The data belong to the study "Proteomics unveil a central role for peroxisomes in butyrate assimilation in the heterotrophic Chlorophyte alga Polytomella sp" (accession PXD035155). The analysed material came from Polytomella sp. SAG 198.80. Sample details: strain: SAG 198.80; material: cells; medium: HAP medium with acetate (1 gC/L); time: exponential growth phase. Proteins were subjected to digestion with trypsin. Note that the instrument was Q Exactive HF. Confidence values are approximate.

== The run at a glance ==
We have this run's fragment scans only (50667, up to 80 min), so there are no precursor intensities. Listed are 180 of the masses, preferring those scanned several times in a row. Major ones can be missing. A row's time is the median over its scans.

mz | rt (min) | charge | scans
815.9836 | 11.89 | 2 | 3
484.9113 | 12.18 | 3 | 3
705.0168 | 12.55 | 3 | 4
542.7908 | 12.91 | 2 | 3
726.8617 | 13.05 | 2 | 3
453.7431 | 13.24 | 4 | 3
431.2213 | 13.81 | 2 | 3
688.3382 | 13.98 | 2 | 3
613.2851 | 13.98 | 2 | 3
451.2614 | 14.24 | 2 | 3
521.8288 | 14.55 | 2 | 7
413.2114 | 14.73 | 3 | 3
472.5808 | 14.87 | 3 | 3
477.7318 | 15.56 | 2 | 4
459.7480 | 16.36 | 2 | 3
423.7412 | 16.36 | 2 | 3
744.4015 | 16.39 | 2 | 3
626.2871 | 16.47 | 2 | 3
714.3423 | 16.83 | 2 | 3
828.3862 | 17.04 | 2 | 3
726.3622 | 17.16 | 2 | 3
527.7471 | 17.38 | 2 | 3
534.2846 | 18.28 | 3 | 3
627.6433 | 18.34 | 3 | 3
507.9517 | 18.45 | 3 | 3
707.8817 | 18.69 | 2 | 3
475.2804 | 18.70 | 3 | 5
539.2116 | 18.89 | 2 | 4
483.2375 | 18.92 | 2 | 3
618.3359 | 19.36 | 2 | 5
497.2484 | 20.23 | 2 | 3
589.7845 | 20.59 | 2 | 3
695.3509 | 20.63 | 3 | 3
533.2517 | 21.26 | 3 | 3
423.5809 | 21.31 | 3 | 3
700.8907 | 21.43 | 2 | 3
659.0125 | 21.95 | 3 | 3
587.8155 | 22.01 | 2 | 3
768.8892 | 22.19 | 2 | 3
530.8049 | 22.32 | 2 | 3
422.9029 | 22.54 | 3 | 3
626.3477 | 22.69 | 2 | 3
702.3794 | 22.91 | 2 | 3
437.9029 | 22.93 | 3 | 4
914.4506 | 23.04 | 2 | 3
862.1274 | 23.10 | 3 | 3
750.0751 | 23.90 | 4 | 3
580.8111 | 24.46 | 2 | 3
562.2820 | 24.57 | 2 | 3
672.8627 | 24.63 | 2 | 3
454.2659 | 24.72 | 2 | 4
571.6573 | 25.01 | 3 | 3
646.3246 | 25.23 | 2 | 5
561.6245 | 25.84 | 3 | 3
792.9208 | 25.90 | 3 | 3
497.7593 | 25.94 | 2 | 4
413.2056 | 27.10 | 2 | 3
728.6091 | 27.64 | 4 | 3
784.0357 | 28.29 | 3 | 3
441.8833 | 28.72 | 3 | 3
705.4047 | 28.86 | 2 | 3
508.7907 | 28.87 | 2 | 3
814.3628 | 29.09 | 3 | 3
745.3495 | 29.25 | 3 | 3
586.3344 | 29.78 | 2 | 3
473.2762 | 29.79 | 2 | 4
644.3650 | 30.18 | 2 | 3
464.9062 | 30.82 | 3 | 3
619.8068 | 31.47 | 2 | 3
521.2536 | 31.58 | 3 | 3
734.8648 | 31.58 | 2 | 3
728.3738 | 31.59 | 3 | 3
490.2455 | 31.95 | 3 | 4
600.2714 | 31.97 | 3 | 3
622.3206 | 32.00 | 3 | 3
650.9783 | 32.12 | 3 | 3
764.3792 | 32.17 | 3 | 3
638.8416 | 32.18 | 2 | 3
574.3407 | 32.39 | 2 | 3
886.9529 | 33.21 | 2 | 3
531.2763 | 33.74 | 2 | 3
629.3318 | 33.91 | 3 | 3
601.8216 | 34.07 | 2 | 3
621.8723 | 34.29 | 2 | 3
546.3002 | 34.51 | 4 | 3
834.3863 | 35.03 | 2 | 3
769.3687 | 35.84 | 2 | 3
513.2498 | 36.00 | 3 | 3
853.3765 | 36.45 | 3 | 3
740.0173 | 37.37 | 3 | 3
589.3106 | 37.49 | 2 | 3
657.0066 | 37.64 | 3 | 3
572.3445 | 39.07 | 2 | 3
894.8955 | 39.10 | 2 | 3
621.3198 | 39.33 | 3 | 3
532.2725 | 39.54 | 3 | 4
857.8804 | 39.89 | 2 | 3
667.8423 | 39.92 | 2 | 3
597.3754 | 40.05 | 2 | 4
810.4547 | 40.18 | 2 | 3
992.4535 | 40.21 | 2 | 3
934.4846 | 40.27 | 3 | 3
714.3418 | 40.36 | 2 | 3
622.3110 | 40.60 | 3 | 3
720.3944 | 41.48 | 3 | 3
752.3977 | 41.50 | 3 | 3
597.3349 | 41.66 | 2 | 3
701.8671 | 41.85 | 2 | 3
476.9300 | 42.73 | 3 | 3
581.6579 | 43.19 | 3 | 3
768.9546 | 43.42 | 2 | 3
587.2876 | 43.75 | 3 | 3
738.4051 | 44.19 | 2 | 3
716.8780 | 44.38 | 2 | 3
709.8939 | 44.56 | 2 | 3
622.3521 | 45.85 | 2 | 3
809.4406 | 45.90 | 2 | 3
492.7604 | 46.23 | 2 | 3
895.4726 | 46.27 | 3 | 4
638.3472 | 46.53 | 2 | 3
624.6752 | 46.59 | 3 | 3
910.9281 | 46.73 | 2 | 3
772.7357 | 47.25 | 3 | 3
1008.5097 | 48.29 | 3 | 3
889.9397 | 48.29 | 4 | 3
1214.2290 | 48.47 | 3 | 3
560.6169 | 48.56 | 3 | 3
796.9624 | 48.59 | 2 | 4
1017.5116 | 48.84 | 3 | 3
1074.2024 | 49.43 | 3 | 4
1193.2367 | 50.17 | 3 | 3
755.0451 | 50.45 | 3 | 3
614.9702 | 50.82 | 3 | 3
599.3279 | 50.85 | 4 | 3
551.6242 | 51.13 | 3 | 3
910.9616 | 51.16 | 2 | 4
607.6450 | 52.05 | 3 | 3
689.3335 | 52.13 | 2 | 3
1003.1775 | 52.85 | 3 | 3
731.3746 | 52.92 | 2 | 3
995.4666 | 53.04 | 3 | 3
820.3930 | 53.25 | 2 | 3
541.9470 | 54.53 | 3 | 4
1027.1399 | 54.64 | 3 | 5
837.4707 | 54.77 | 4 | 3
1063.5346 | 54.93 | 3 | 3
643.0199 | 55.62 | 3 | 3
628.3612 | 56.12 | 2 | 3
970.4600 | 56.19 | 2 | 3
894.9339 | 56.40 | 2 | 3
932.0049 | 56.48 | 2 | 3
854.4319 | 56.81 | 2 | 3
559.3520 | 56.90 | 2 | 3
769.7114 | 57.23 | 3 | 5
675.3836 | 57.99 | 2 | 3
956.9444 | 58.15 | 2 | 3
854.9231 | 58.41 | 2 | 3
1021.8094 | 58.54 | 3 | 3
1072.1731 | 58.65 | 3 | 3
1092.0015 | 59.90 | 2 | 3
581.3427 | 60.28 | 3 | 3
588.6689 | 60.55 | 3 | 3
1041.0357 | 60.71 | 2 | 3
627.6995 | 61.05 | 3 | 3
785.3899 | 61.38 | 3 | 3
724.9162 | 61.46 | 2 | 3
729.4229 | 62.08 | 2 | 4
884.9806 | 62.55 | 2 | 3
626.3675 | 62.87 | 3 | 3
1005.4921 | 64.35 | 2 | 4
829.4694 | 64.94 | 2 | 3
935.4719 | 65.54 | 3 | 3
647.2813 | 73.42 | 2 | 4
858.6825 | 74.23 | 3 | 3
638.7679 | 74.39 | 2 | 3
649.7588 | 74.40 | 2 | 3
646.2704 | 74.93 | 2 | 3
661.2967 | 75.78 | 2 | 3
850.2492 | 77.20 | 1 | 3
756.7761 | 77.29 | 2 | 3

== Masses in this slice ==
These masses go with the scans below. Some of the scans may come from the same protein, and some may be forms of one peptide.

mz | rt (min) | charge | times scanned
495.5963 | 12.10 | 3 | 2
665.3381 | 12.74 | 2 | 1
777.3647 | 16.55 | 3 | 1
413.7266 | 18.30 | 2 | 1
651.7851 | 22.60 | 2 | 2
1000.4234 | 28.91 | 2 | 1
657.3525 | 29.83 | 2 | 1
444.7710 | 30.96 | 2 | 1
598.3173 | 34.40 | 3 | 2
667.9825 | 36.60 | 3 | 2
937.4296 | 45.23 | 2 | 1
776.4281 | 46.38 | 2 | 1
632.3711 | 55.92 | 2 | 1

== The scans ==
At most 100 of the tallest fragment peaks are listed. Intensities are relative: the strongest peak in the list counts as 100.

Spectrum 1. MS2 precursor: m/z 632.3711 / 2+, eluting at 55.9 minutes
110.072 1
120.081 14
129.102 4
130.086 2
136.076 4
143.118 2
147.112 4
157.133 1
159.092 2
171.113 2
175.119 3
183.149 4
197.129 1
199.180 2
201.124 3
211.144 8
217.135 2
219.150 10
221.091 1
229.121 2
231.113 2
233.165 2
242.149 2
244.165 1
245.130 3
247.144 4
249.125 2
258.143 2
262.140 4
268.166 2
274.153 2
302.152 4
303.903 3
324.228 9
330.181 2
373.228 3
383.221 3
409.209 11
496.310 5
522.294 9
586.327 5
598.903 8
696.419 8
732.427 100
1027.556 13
Identified fragments:
147.11: y1
262.14: y2
409.21: y3
522.29: y4
732.43: y6
247.14: b2
129.10: y1-H2O
130.09: y1-NH3
330.18: b3-H2O
219.15: a2
183.15: int. LP-CO
211.14: int. LP
231.11: int. FT-H2O
249.13: int. FT
324.23: int. LPL
586.33: int. PLLFD
120.08: imm(F)
Sequence: VFTALPLLFDK, probability 99%

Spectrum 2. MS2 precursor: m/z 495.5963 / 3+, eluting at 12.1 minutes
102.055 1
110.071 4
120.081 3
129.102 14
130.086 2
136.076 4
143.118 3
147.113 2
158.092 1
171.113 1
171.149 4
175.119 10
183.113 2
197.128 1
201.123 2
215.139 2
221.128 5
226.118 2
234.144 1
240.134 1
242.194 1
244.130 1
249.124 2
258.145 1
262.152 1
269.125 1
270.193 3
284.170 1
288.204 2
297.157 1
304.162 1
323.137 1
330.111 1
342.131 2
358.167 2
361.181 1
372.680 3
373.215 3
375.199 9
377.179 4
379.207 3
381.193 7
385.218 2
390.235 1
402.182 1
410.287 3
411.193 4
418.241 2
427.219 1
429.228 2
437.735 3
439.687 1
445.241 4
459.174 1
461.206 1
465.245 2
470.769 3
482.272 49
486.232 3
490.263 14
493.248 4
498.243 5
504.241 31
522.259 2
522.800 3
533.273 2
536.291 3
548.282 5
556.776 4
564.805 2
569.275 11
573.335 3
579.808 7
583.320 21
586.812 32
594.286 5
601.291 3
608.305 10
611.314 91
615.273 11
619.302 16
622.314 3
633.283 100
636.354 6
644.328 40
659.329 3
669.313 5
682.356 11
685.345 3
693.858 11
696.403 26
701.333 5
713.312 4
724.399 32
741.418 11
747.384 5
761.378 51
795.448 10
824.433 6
Identified fragments:
175.12: y1
304.16: y2
375.20: y3
504.24: y4
633.28: y5
761.38: y6
381.19: y6++
437.74: y7++
270.19: b2
482.27: b4
611.31: b5
724.40: b6
158.09: y1-NH3
486.23: y4-H2O
615.27: y5-H2O
372.68: y6-NH3++
493.25: y8-H2O++
465.25: b4-NH3
594.29: b5-NH3
297.16: b5-H2O++
418.24: b7-NH3++
242.19: a2
583.32: a5
696.40: a6
240.13: int. KE-H2O
258.15: int. KE
342.13: int. PDE
459.17: int. EEAE
102.06: imm(E)
Sequence: RIPDELKEEAER, probability 99%

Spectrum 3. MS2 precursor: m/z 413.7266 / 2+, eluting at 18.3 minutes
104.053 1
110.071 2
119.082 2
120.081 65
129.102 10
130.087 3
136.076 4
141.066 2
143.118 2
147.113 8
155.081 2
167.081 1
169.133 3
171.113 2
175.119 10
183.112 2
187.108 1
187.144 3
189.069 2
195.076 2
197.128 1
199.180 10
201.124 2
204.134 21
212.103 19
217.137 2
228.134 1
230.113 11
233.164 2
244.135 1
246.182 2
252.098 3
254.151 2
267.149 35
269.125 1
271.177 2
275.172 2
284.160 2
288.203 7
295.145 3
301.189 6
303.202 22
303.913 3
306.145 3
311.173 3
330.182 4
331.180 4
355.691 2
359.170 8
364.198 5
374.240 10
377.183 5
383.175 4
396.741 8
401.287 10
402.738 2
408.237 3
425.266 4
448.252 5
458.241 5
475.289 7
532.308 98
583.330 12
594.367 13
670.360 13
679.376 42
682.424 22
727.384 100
Identified fragments:
147.11: y1
204.13: y2
303.20: y3
374.24: y4
475.29: y5
532.31: y6
679.38: y7
295.15: b2
129.10: y1-H2O
130.09: y1-NH3
187.11: y2-NH3
267.15: a2
143.12: int. AV-CO
171.11: int. AV
212.10: int. GTA-H2O
228.13: int. AVG
230.11: int. GTA
306.15: int. FGT
377.18: int. FGTA
120.08: imm(F)
Sequence: FFGTAVGK, probability 99%

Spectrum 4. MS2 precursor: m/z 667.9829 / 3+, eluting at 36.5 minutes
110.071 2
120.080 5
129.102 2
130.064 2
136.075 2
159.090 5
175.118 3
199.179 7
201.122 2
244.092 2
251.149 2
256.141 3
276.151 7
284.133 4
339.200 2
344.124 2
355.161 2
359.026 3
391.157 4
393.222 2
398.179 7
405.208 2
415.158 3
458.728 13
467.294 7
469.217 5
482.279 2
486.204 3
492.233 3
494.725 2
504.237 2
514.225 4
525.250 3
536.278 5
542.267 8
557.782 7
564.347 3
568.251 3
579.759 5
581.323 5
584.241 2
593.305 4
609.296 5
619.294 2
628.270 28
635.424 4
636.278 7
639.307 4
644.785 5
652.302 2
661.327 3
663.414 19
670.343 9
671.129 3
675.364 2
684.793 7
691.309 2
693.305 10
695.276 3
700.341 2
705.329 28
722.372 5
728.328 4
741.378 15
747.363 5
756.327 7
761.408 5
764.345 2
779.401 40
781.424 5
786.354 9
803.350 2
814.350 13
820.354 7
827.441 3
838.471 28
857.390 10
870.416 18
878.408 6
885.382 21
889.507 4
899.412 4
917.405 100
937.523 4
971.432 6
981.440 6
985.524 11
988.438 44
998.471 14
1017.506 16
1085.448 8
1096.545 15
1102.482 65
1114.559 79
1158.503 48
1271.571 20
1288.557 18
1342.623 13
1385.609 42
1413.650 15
Identified fragments:
175.12: y1
405.21: y3
542.27: y4
705.33: y5
820.35: y6
917.41: y7
988.44: y8
494.73: y8++
1102.48: y9
1288.56: y10
644.79: y10++
1385.61: y11
693.31: y11++
486.20: y8-NH3++
1085.45: y9-NH3
636.28: y10-NH3++
684.79: y11-NH3++
199.18: a2
391.16: int. FQD
398.18: int. PWN
469.22: int. PWNA
110.07: imm(H)
120.08: imm(F)
136.08: imm(Y)
159.09: imm(W)
Sequence: ILFQDPWNAPDYHETR, probability 99%

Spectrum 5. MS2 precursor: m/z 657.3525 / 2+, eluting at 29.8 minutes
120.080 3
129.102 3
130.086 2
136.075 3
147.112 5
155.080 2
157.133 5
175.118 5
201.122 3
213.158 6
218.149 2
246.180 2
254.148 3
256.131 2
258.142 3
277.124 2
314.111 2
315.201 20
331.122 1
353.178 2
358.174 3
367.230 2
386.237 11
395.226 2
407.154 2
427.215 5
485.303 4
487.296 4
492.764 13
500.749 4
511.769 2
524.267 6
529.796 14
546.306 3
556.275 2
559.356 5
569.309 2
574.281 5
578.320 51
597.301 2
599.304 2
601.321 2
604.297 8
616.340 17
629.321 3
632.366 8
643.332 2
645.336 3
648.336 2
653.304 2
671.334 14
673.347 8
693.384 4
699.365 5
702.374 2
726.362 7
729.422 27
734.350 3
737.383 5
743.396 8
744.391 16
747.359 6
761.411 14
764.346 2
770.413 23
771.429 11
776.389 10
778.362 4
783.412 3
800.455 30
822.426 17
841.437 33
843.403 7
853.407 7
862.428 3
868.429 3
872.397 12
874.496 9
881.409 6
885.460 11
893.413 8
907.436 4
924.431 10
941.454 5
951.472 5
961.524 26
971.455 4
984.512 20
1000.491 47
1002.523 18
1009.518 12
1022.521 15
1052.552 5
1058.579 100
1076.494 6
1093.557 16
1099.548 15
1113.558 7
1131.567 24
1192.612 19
Identified fragments:
147.11: y1
218.15: y2
315.20: y3
386.24: y4
485.30: y5
632.37: y6
761.41: y7
874.50: y8
961.52: y9
1058.58: y10
529.80: y10++
578.32: y11++
256.13: b3
353.18: b4
129.10: y1-H2O
130.09: y1-NH3
201.12: y2-NH3
743.40: y7-H2O
744.39: y7-NH3
569.31: y11-H2O++
395.23: int. PPSL
427.22: int. PSLE
524.27: int. PPSLE
574.28: int. PSLEF
671.33: int. PPSLEF
673.35: int. PSLEFV
120.08: imm(F)
Sequence: TGPPSLEFVAPAK, probability 99%

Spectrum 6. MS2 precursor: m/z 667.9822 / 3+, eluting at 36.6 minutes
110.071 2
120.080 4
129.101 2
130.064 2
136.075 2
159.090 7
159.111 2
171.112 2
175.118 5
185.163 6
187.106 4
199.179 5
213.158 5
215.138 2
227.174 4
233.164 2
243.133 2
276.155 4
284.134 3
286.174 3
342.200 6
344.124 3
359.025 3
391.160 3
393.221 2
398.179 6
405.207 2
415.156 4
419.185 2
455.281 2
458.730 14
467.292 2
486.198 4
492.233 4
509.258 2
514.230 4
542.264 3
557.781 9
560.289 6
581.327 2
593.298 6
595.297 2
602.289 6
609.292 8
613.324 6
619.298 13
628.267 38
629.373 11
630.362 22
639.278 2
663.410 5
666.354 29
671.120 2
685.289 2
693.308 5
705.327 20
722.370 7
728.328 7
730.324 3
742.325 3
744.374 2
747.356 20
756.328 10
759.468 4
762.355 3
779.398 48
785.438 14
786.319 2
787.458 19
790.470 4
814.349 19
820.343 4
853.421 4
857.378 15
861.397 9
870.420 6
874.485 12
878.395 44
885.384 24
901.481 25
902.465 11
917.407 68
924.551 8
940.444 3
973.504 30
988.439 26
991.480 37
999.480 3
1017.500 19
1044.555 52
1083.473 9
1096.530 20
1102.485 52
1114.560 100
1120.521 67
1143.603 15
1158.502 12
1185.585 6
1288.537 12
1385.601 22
Same precursor as scan 4 and at about the same time. Recurring here: scan 4's y1, y3, y4, y5, y7, y8, y9 and y11++.
Identified fragments:
175.12: y1
405.21: y3
542.26: y4
705.33: y5
917.41: y7
988.44: y8
1102.49: y9
693.31: y11++
227.17: b2
199.18: a2
110.07: imm(H)
120.08: imm(F)
136.08: imm(Y)
159.09: imm(W)
Sequence: ILFQDPWNAPDYHETR, probability 99%

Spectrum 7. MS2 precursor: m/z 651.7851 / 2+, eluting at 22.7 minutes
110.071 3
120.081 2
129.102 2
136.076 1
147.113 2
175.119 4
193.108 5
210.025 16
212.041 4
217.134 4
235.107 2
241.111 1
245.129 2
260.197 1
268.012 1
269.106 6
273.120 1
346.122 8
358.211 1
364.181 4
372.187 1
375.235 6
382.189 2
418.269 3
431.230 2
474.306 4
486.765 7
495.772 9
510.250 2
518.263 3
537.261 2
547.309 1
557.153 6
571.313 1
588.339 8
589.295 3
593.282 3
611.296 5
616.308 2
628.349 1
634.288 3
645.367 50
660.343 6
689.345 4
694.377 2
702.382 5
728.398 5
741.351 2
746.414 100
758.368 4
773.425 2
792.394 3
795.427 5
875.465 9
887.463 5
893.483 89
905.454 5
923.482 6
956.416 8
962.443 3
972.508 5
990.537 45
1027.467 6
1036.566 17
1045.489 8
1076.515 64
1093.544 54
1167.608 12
Identified fragments: nothing assigned
Sequence: not identified

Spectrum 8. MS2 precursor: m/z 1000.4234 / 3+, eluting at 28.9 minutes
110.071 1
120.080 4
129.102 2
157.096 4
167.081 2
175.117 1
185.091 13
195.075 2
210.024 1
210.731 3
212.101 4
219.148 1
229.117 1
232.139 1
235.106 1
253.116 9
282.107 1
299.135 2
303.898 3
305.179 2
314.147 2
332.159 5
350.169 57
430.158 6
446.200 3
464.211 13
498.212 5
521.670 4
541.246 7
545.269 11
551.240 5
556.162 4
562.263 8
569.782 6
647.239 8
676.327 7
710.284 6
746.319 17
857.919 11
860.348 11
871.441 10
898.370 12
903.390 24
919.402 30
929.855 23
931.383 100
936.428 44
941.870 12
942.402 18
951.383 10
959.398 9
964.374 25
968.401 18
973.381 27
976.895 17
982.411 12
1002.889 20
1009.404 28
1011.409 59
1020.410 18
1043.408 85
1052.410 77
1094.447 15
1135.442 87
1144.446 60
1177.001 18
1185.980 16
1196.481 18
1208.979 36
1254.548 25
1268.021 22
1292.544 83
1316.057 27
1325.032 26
Identified fragments:
253.12: y2
350.17: y3
464.21: y4
647.24: b5
746.32: b6
860.35: b7
931.38: b8
929.86: b16++
973.38: b17++
1052.41: b19++
1144.45: b21++
235.11: y2-H2O
332.16: y3-H2O
446.20: y4-H2O
545.27: y5-H2O
976.90: y18-NH3++
1011.41: b9-NH3
964.37: b17-H2O++
1043.41: b19-H2O++
1135.44: b21-H2O++
1208.98: b22-H2O++
903.39: a8
157.10: int. SP-CO
167.08: int. SP-H2O
185.09: int. SP
212.10: int. PN
299.14: int. NPS
110.07: imm(H)
120.08: imm(F)
Sequence: EMDRDVNAPNM(+15.99)ETSDHSASPSFVNPSF via the M+2 peak, probability 85%

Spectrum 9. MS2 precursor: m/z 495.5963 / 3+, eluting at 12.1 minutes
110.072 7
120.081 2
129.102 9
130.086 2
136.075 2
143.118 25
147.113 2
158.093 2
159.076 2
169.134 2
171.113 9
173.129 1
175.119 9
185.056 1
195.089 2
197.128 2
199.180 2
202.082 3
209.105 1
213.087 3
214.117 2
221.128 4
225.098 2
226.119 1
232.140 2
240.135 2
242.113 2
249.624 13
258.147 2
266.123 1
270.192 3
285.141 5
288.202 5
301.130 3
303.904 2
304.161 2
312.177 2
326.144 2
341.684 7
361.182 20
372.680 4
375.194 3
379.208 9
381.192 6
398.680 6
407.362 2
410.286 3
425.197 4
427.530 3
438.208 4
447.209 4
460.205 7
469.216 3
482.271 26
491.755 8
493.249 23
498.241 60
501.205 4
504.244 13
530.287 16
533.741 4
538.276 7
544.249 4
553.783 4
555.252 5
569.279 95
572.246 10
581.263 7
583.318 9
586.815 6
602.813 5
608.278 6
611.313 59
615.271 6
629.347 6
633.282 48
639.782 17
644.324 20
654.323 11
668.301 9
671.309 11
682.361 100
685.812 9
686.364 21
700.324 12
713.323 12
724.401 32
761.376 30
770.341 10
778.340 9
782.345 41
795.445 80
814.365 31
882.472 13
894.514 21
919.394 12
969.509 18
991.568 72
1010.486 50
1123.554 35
The same precursor as scan 2 and at about the same time. Recurring here: scan 2's b6, y1, y2, y3, y4, y5, y6 and y6++.
Identified fragments:
175.12: y1
304.16: y2
375.19: y3
504.24: y4
633.28: y5
761.38: y6
381.19: y6++
270.19: b2
482.27: b4
611.31: b5
724.40: b6
158.09: y1-NH3
615.27: y5-H2O
372.68: y6-NH3++
493.25: y8-H2O++
583.32: a5
Sequence: RIPDELKEEAER, probability 99%

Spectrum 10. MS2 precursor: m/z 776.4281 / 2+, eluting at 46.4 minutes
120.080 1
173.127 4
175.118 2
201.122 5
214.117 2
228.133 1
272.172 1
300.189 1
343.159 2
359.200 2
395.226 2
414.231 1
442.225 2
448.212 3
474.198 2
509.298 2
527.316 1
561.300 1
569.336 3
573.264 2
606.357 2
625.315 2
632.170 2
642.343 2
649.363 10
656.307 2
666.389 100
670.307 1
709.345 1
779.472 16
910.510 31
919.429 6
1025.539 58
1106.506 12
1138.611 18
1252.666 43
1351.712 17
Identified fragments:
175.12: y1
272.17: y2
359.20: y3
569.34: y5
666.39: y6
779.47: y7
910.51: y8
1025.54: y9
1138.61: y10
1252.67: y11
201.12: b2
300.19: b3
414.23: b4
527.32: b5
642.34: b6
649.36: y6-NH3
561.30: y10-NH3++
625.32: b6-NH3
173.13: a2
214.12: int. VN
228.13: int. NL
343.16: int. NLD
395.23: int. PPLS
442.23: int. VNLD
474.20: int. NLDM
Sequence: TVVNLDMIPPLSPR, probability 99%

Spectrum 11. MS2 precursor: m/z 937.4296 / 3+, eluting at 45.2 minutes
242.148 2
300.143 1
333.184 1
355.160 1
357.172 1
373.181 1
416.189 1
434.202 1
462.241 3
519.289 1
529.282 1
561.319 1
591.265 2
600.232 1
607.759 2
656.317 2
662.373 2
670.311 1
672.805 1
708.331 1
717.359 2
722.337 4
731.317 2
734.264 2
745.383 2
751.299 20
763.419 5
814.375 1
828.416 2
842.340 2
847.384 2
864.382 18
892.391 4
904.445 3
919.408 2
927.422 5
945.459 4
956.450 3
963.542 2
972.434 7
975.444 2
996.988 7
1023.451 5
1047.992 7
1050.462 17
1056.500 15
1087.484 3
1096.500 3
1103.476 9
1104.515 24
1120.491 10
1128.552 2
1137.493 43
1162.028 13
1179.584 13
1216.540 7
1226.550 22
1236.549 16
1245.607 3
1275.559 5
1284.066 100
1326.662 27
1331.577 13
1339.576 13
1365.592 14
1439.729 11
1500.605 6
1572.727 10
Identified fragments:
333.18: y3
591.27: y5
751.30: y6
864.38: y7
1050.46: y8
1137.49: y9
1236.55: y10
1365.59: y11
996.99: y16++
1104.52: y18++
1162.03: y19++
1226.55: y20++
1284.07: y21++
242.15: b2
357.17: b3
972.43: b8
1216.54: b10
672.81: b11++
722.34: b12++
1572.73: b13
734.26: y6-NH3
1275.56: y21-NH3++
1339.58: y22-NH3++
373.18: int. PFQ
529.28: int. RPFQ
Sequence: IQDEDNTRPFQVEVSWIC(+57.02)EETGR via the M+2 peak, probability 99%

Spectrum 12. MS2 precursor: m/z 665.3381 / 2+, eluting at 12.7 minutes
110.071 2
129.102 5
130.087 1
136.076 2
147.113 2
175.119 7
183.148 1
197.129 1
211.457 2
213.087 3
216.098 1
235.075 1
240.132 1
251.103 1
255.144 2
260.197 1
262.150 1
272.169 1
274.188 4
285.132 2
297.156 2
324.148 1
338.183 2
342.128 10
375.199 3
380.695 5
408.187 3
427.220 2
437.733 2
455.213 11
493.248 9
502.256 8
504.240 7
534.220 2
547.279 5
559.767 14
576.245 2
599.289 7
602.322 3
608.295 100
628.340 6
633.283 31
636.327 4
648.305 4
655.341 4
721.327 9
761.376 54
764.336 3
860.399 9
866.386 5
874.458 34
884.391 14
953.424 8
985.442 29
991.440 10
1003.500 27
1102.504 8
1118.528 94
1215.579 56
Identified fragments:
175.12: y1
375.20: y3
504.24: y4
633.28: y5
761.38: y6
874.46: y7
437.73: y7++
1003.50: y8
502.26: y8++
1118.53: y9
559.77: y9++
1215.58: y10
608.30: y10++
455.21: b4
493.25: y8-H2O++
599.29: y10-H2O++
183.15: a2
427.22: a4
213.09: int. PD
342.13: int. PDE
Sequence: IPDELKEEAER via the M+1 peak, probability 99%

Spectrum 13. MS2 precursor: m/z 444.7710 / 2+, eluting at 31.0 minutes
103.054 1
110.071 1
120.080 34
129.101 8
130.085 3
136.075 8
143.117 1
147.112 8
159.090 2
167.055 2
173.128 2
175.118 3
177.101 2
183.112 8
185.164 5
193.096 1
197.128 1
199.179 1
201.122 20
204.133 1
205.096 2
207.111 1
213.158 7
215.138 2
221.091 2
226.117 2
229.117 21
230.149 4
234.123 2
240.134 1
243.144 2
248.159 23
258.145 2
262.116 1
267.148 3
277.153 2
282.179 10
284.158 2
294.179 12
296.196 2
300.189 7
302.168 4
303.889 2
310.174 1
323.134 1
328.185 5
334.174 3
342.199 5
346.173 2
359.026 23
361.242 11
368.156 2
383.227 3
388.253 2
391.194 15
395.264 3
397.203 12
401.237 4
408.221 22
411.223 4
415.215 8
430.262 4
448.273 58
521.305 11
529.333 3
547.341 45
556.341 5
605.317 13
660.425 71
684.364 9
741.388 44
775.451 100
Identified fragments:
147.11: y1
248.16: y2
361.24: y3
448.27: y4
547.34: y5
660.43: y6
775.45: y7
229.12: b2
342.20: b3
129.10: y1-H2O
130.09: y1-NH3
230.15: y2-H2O
430.26: y4-H2O
529.33: y5-H2O
201.12: a2
185.16: int. LV-CO
197.13: int. LT-H2O
213.16: int. LV
215.14: int. LT
282.18: int. LVS-H2O
284.16: int. SLT-H2O
300.19: int. LVS
302.17: int. SLT
328.19: int. DLV
401.24: int. VSLT
415.22: int. DLVS
Sequence: LDLVSLTK, probability 99%
Probable second peptide in the scan: FGYINFK (2+), giving b2 205.10, y2 294.18, b3 368.16, y3 408.22, y4 521.31, y5 684.36, y6 741.39

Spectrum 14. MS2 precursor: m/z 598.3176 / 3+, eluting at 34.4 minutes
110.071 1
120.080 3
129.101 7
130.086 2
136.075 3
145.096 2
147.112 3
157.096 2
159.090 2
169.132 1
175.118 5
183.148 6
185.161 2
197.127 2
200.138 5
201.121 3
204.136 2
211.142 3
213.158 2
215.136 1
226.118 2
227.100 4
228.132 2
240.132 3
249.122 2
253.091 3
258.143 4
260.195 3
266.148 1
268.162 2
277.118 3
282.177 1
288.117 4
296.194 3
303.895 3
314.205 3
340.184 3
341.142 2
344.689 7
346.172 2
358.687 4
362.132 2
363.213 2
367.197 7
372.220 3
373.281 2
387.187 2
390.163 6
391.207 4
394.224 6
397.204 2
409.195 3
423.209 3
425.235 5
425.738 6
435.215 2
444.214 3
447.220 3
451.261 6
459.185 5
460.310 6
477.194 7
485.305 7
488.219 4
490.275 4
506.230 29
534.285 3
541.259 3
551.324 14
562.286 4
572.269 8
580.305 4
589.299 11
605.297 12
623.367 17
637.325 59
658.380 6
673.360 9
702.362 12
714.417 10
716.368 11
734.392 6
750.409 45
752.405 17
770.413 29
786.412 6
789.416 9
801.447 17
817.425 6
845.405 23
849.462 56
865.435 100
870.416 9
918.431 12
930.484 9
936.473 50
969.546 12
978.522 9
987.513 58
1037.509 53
Identified fragments:
147.11: y1
260.20: y2
373.28: y3
460.31: y4
623.37: y5
752.41: y6
849.46: y7
425.24: y7++
978.52: y8
770.41: y13++
197.13: b2
490.28: b5
605.30: b6
702.36: b7
129.10: y1-H2O
130.09: y1-NH3
734.39: y6-H2O
169.13: a2
110.07: imm(H)
136.08: imm(Y)
425.74: y7++ M+1
Sequence: VPGVHDPLEPEYSILK, probability 99%

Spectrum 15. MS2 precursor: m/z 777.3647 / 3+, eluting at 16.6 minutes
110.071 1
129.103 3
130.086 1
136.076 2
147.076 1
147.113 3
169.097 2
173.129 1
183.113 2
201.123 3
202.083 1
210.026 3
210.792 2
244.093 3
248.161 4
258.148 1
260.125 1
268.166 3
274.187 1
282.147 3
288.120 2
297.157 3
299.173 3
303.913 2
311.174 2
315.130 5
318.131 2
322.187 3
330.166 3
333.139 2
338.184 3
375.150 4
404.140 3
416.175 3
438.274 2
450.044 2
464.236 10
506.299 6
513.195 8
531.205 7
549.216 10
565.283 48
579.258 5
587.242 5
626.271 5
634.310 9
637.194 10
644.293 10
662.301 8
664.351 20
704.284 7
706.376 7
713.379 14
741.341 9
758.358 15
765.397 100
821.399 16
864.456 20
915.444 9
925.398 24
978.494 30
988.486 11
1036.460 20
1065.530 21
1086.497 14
Identified fragments:
147.11: y1
248.16: y2
464.24: y4
565.28: y5
664.35: y6
765.40: y7
333.14: b4
549.22: b6
662.30: b7
129.10: y1-H2O
130.09: y1-NH3
244.09: b3-H2O
315.13: b4-H2O
416.18: b5-H2O
531.21: b6-H2O
644.29: b7-H2O
147.08: a2
173.13: int. VT-CO
183.11: int. VT-H2O
201.12: int. VT
202.08: int. SN
260.13: int. SAT
288.12: int. ATD
318.13: int. TSE
330.17: int. TDI
375.15: int. SATD
404.14: int. SDSN
Sequence: SSSATDIVTSDSNSNVTVTSETK, probability 99%

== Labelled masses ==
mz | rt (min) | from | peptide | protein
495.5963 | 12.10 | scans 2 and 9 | RIPDELKEEAER | Proteasome subunit alpha type-3 (A0A7S0YIX0)
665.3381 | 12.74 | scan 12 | IPDELKEEAER via the M+1 peak | Proteasome subunit alpha type-3 (A0A7S0YIX0)
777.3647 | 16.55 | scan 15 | SSSATDIVTSDSNSNVTVTSETK | Uncharacterized protein (A0A7S0UMR7)
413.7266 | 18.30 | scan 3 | FFGTAVGK | Proteasome subunit alpha type-3 (A0A7S0YIX0)
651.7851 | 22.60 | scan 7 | unlabelled | -
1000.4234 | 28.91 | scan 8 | EMDRDVNAPNM(+15.99)ETSDHSASPSFVNPSF via the M+2 peak | Limiting CO2-inducible protein B/C beta carbonyic anhydrase domain-containing protein (A0A7S0YBD0)
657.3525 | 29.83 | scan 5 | TGPPSLEFVAPAK | Limiting CO2-inducible protein B/C beta carbonyic anhydrase domain-containing protein (A0A7S0YBD0)
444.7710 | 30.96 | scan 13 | LDLVSLTK | Limiting CO2-inducible protein B/C beta carbonyic anhydrase domain-containing protein (A0A7S0YBD0)
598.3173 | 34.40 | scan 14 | VPGVHDPLEPEYSILK | Limiting CO2-inducible protein B/C beta carbonyic anhydrase domain-containing protein (A0A7S0YBD0)
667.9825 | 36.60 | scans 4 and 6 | ILFQDPWNAPDYHETR | Uncharacterized protein (A0A7S0UMR7)
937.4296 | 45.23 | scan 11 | IQDEDNTRPFQVEVSWIC(+57.02)EETGR via the M+2 peak | Proteasome subunit alpha type-3 (A0A7S0YIX0)
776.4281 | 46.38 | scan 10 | TVVNLDMIPPLSPR | Limiting CO2-inducible protein B/C beta carbonyic anhydrase domain-containing protein (A0A7S0YBD0)
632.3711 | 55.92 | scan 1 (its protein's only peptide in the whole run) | VFTALPLLFDK | Uncharacterized protein (A0A7S0VFG5) (rests on one peptide)

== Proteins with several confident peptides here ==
- Scans 2, 3, 9, 11 and 12: 4 peptides of Proteasome subunit alpha type-3 (PPAR00522_LOCUS13805, A0A7S0YIX0, Polytomella parva). These scans cover residues 161-168, 201-223 and 227-238 of its 251 residues.
- Scans 4, 6 and 15: 2 peptides of Uncharacterized protein (PPAR00522_LOCUS695, A0A7S0UMR7, Polytomella parva). These scans cover residues 37-59 and 100-115 of its 257 residues.
- Scans 5, 8, 10, 13 and 14: 5 peptides of Limiting CO2-inducible protein B/C beta carbonyic anhydrase domain-containing protein (PPAR00522_LOCUS7207, A0A7S0YBD0, Polytomella parva). These scans cover residues 217-232, 249-256, 299-311, 321-334 and 429-455 of its 455 residues.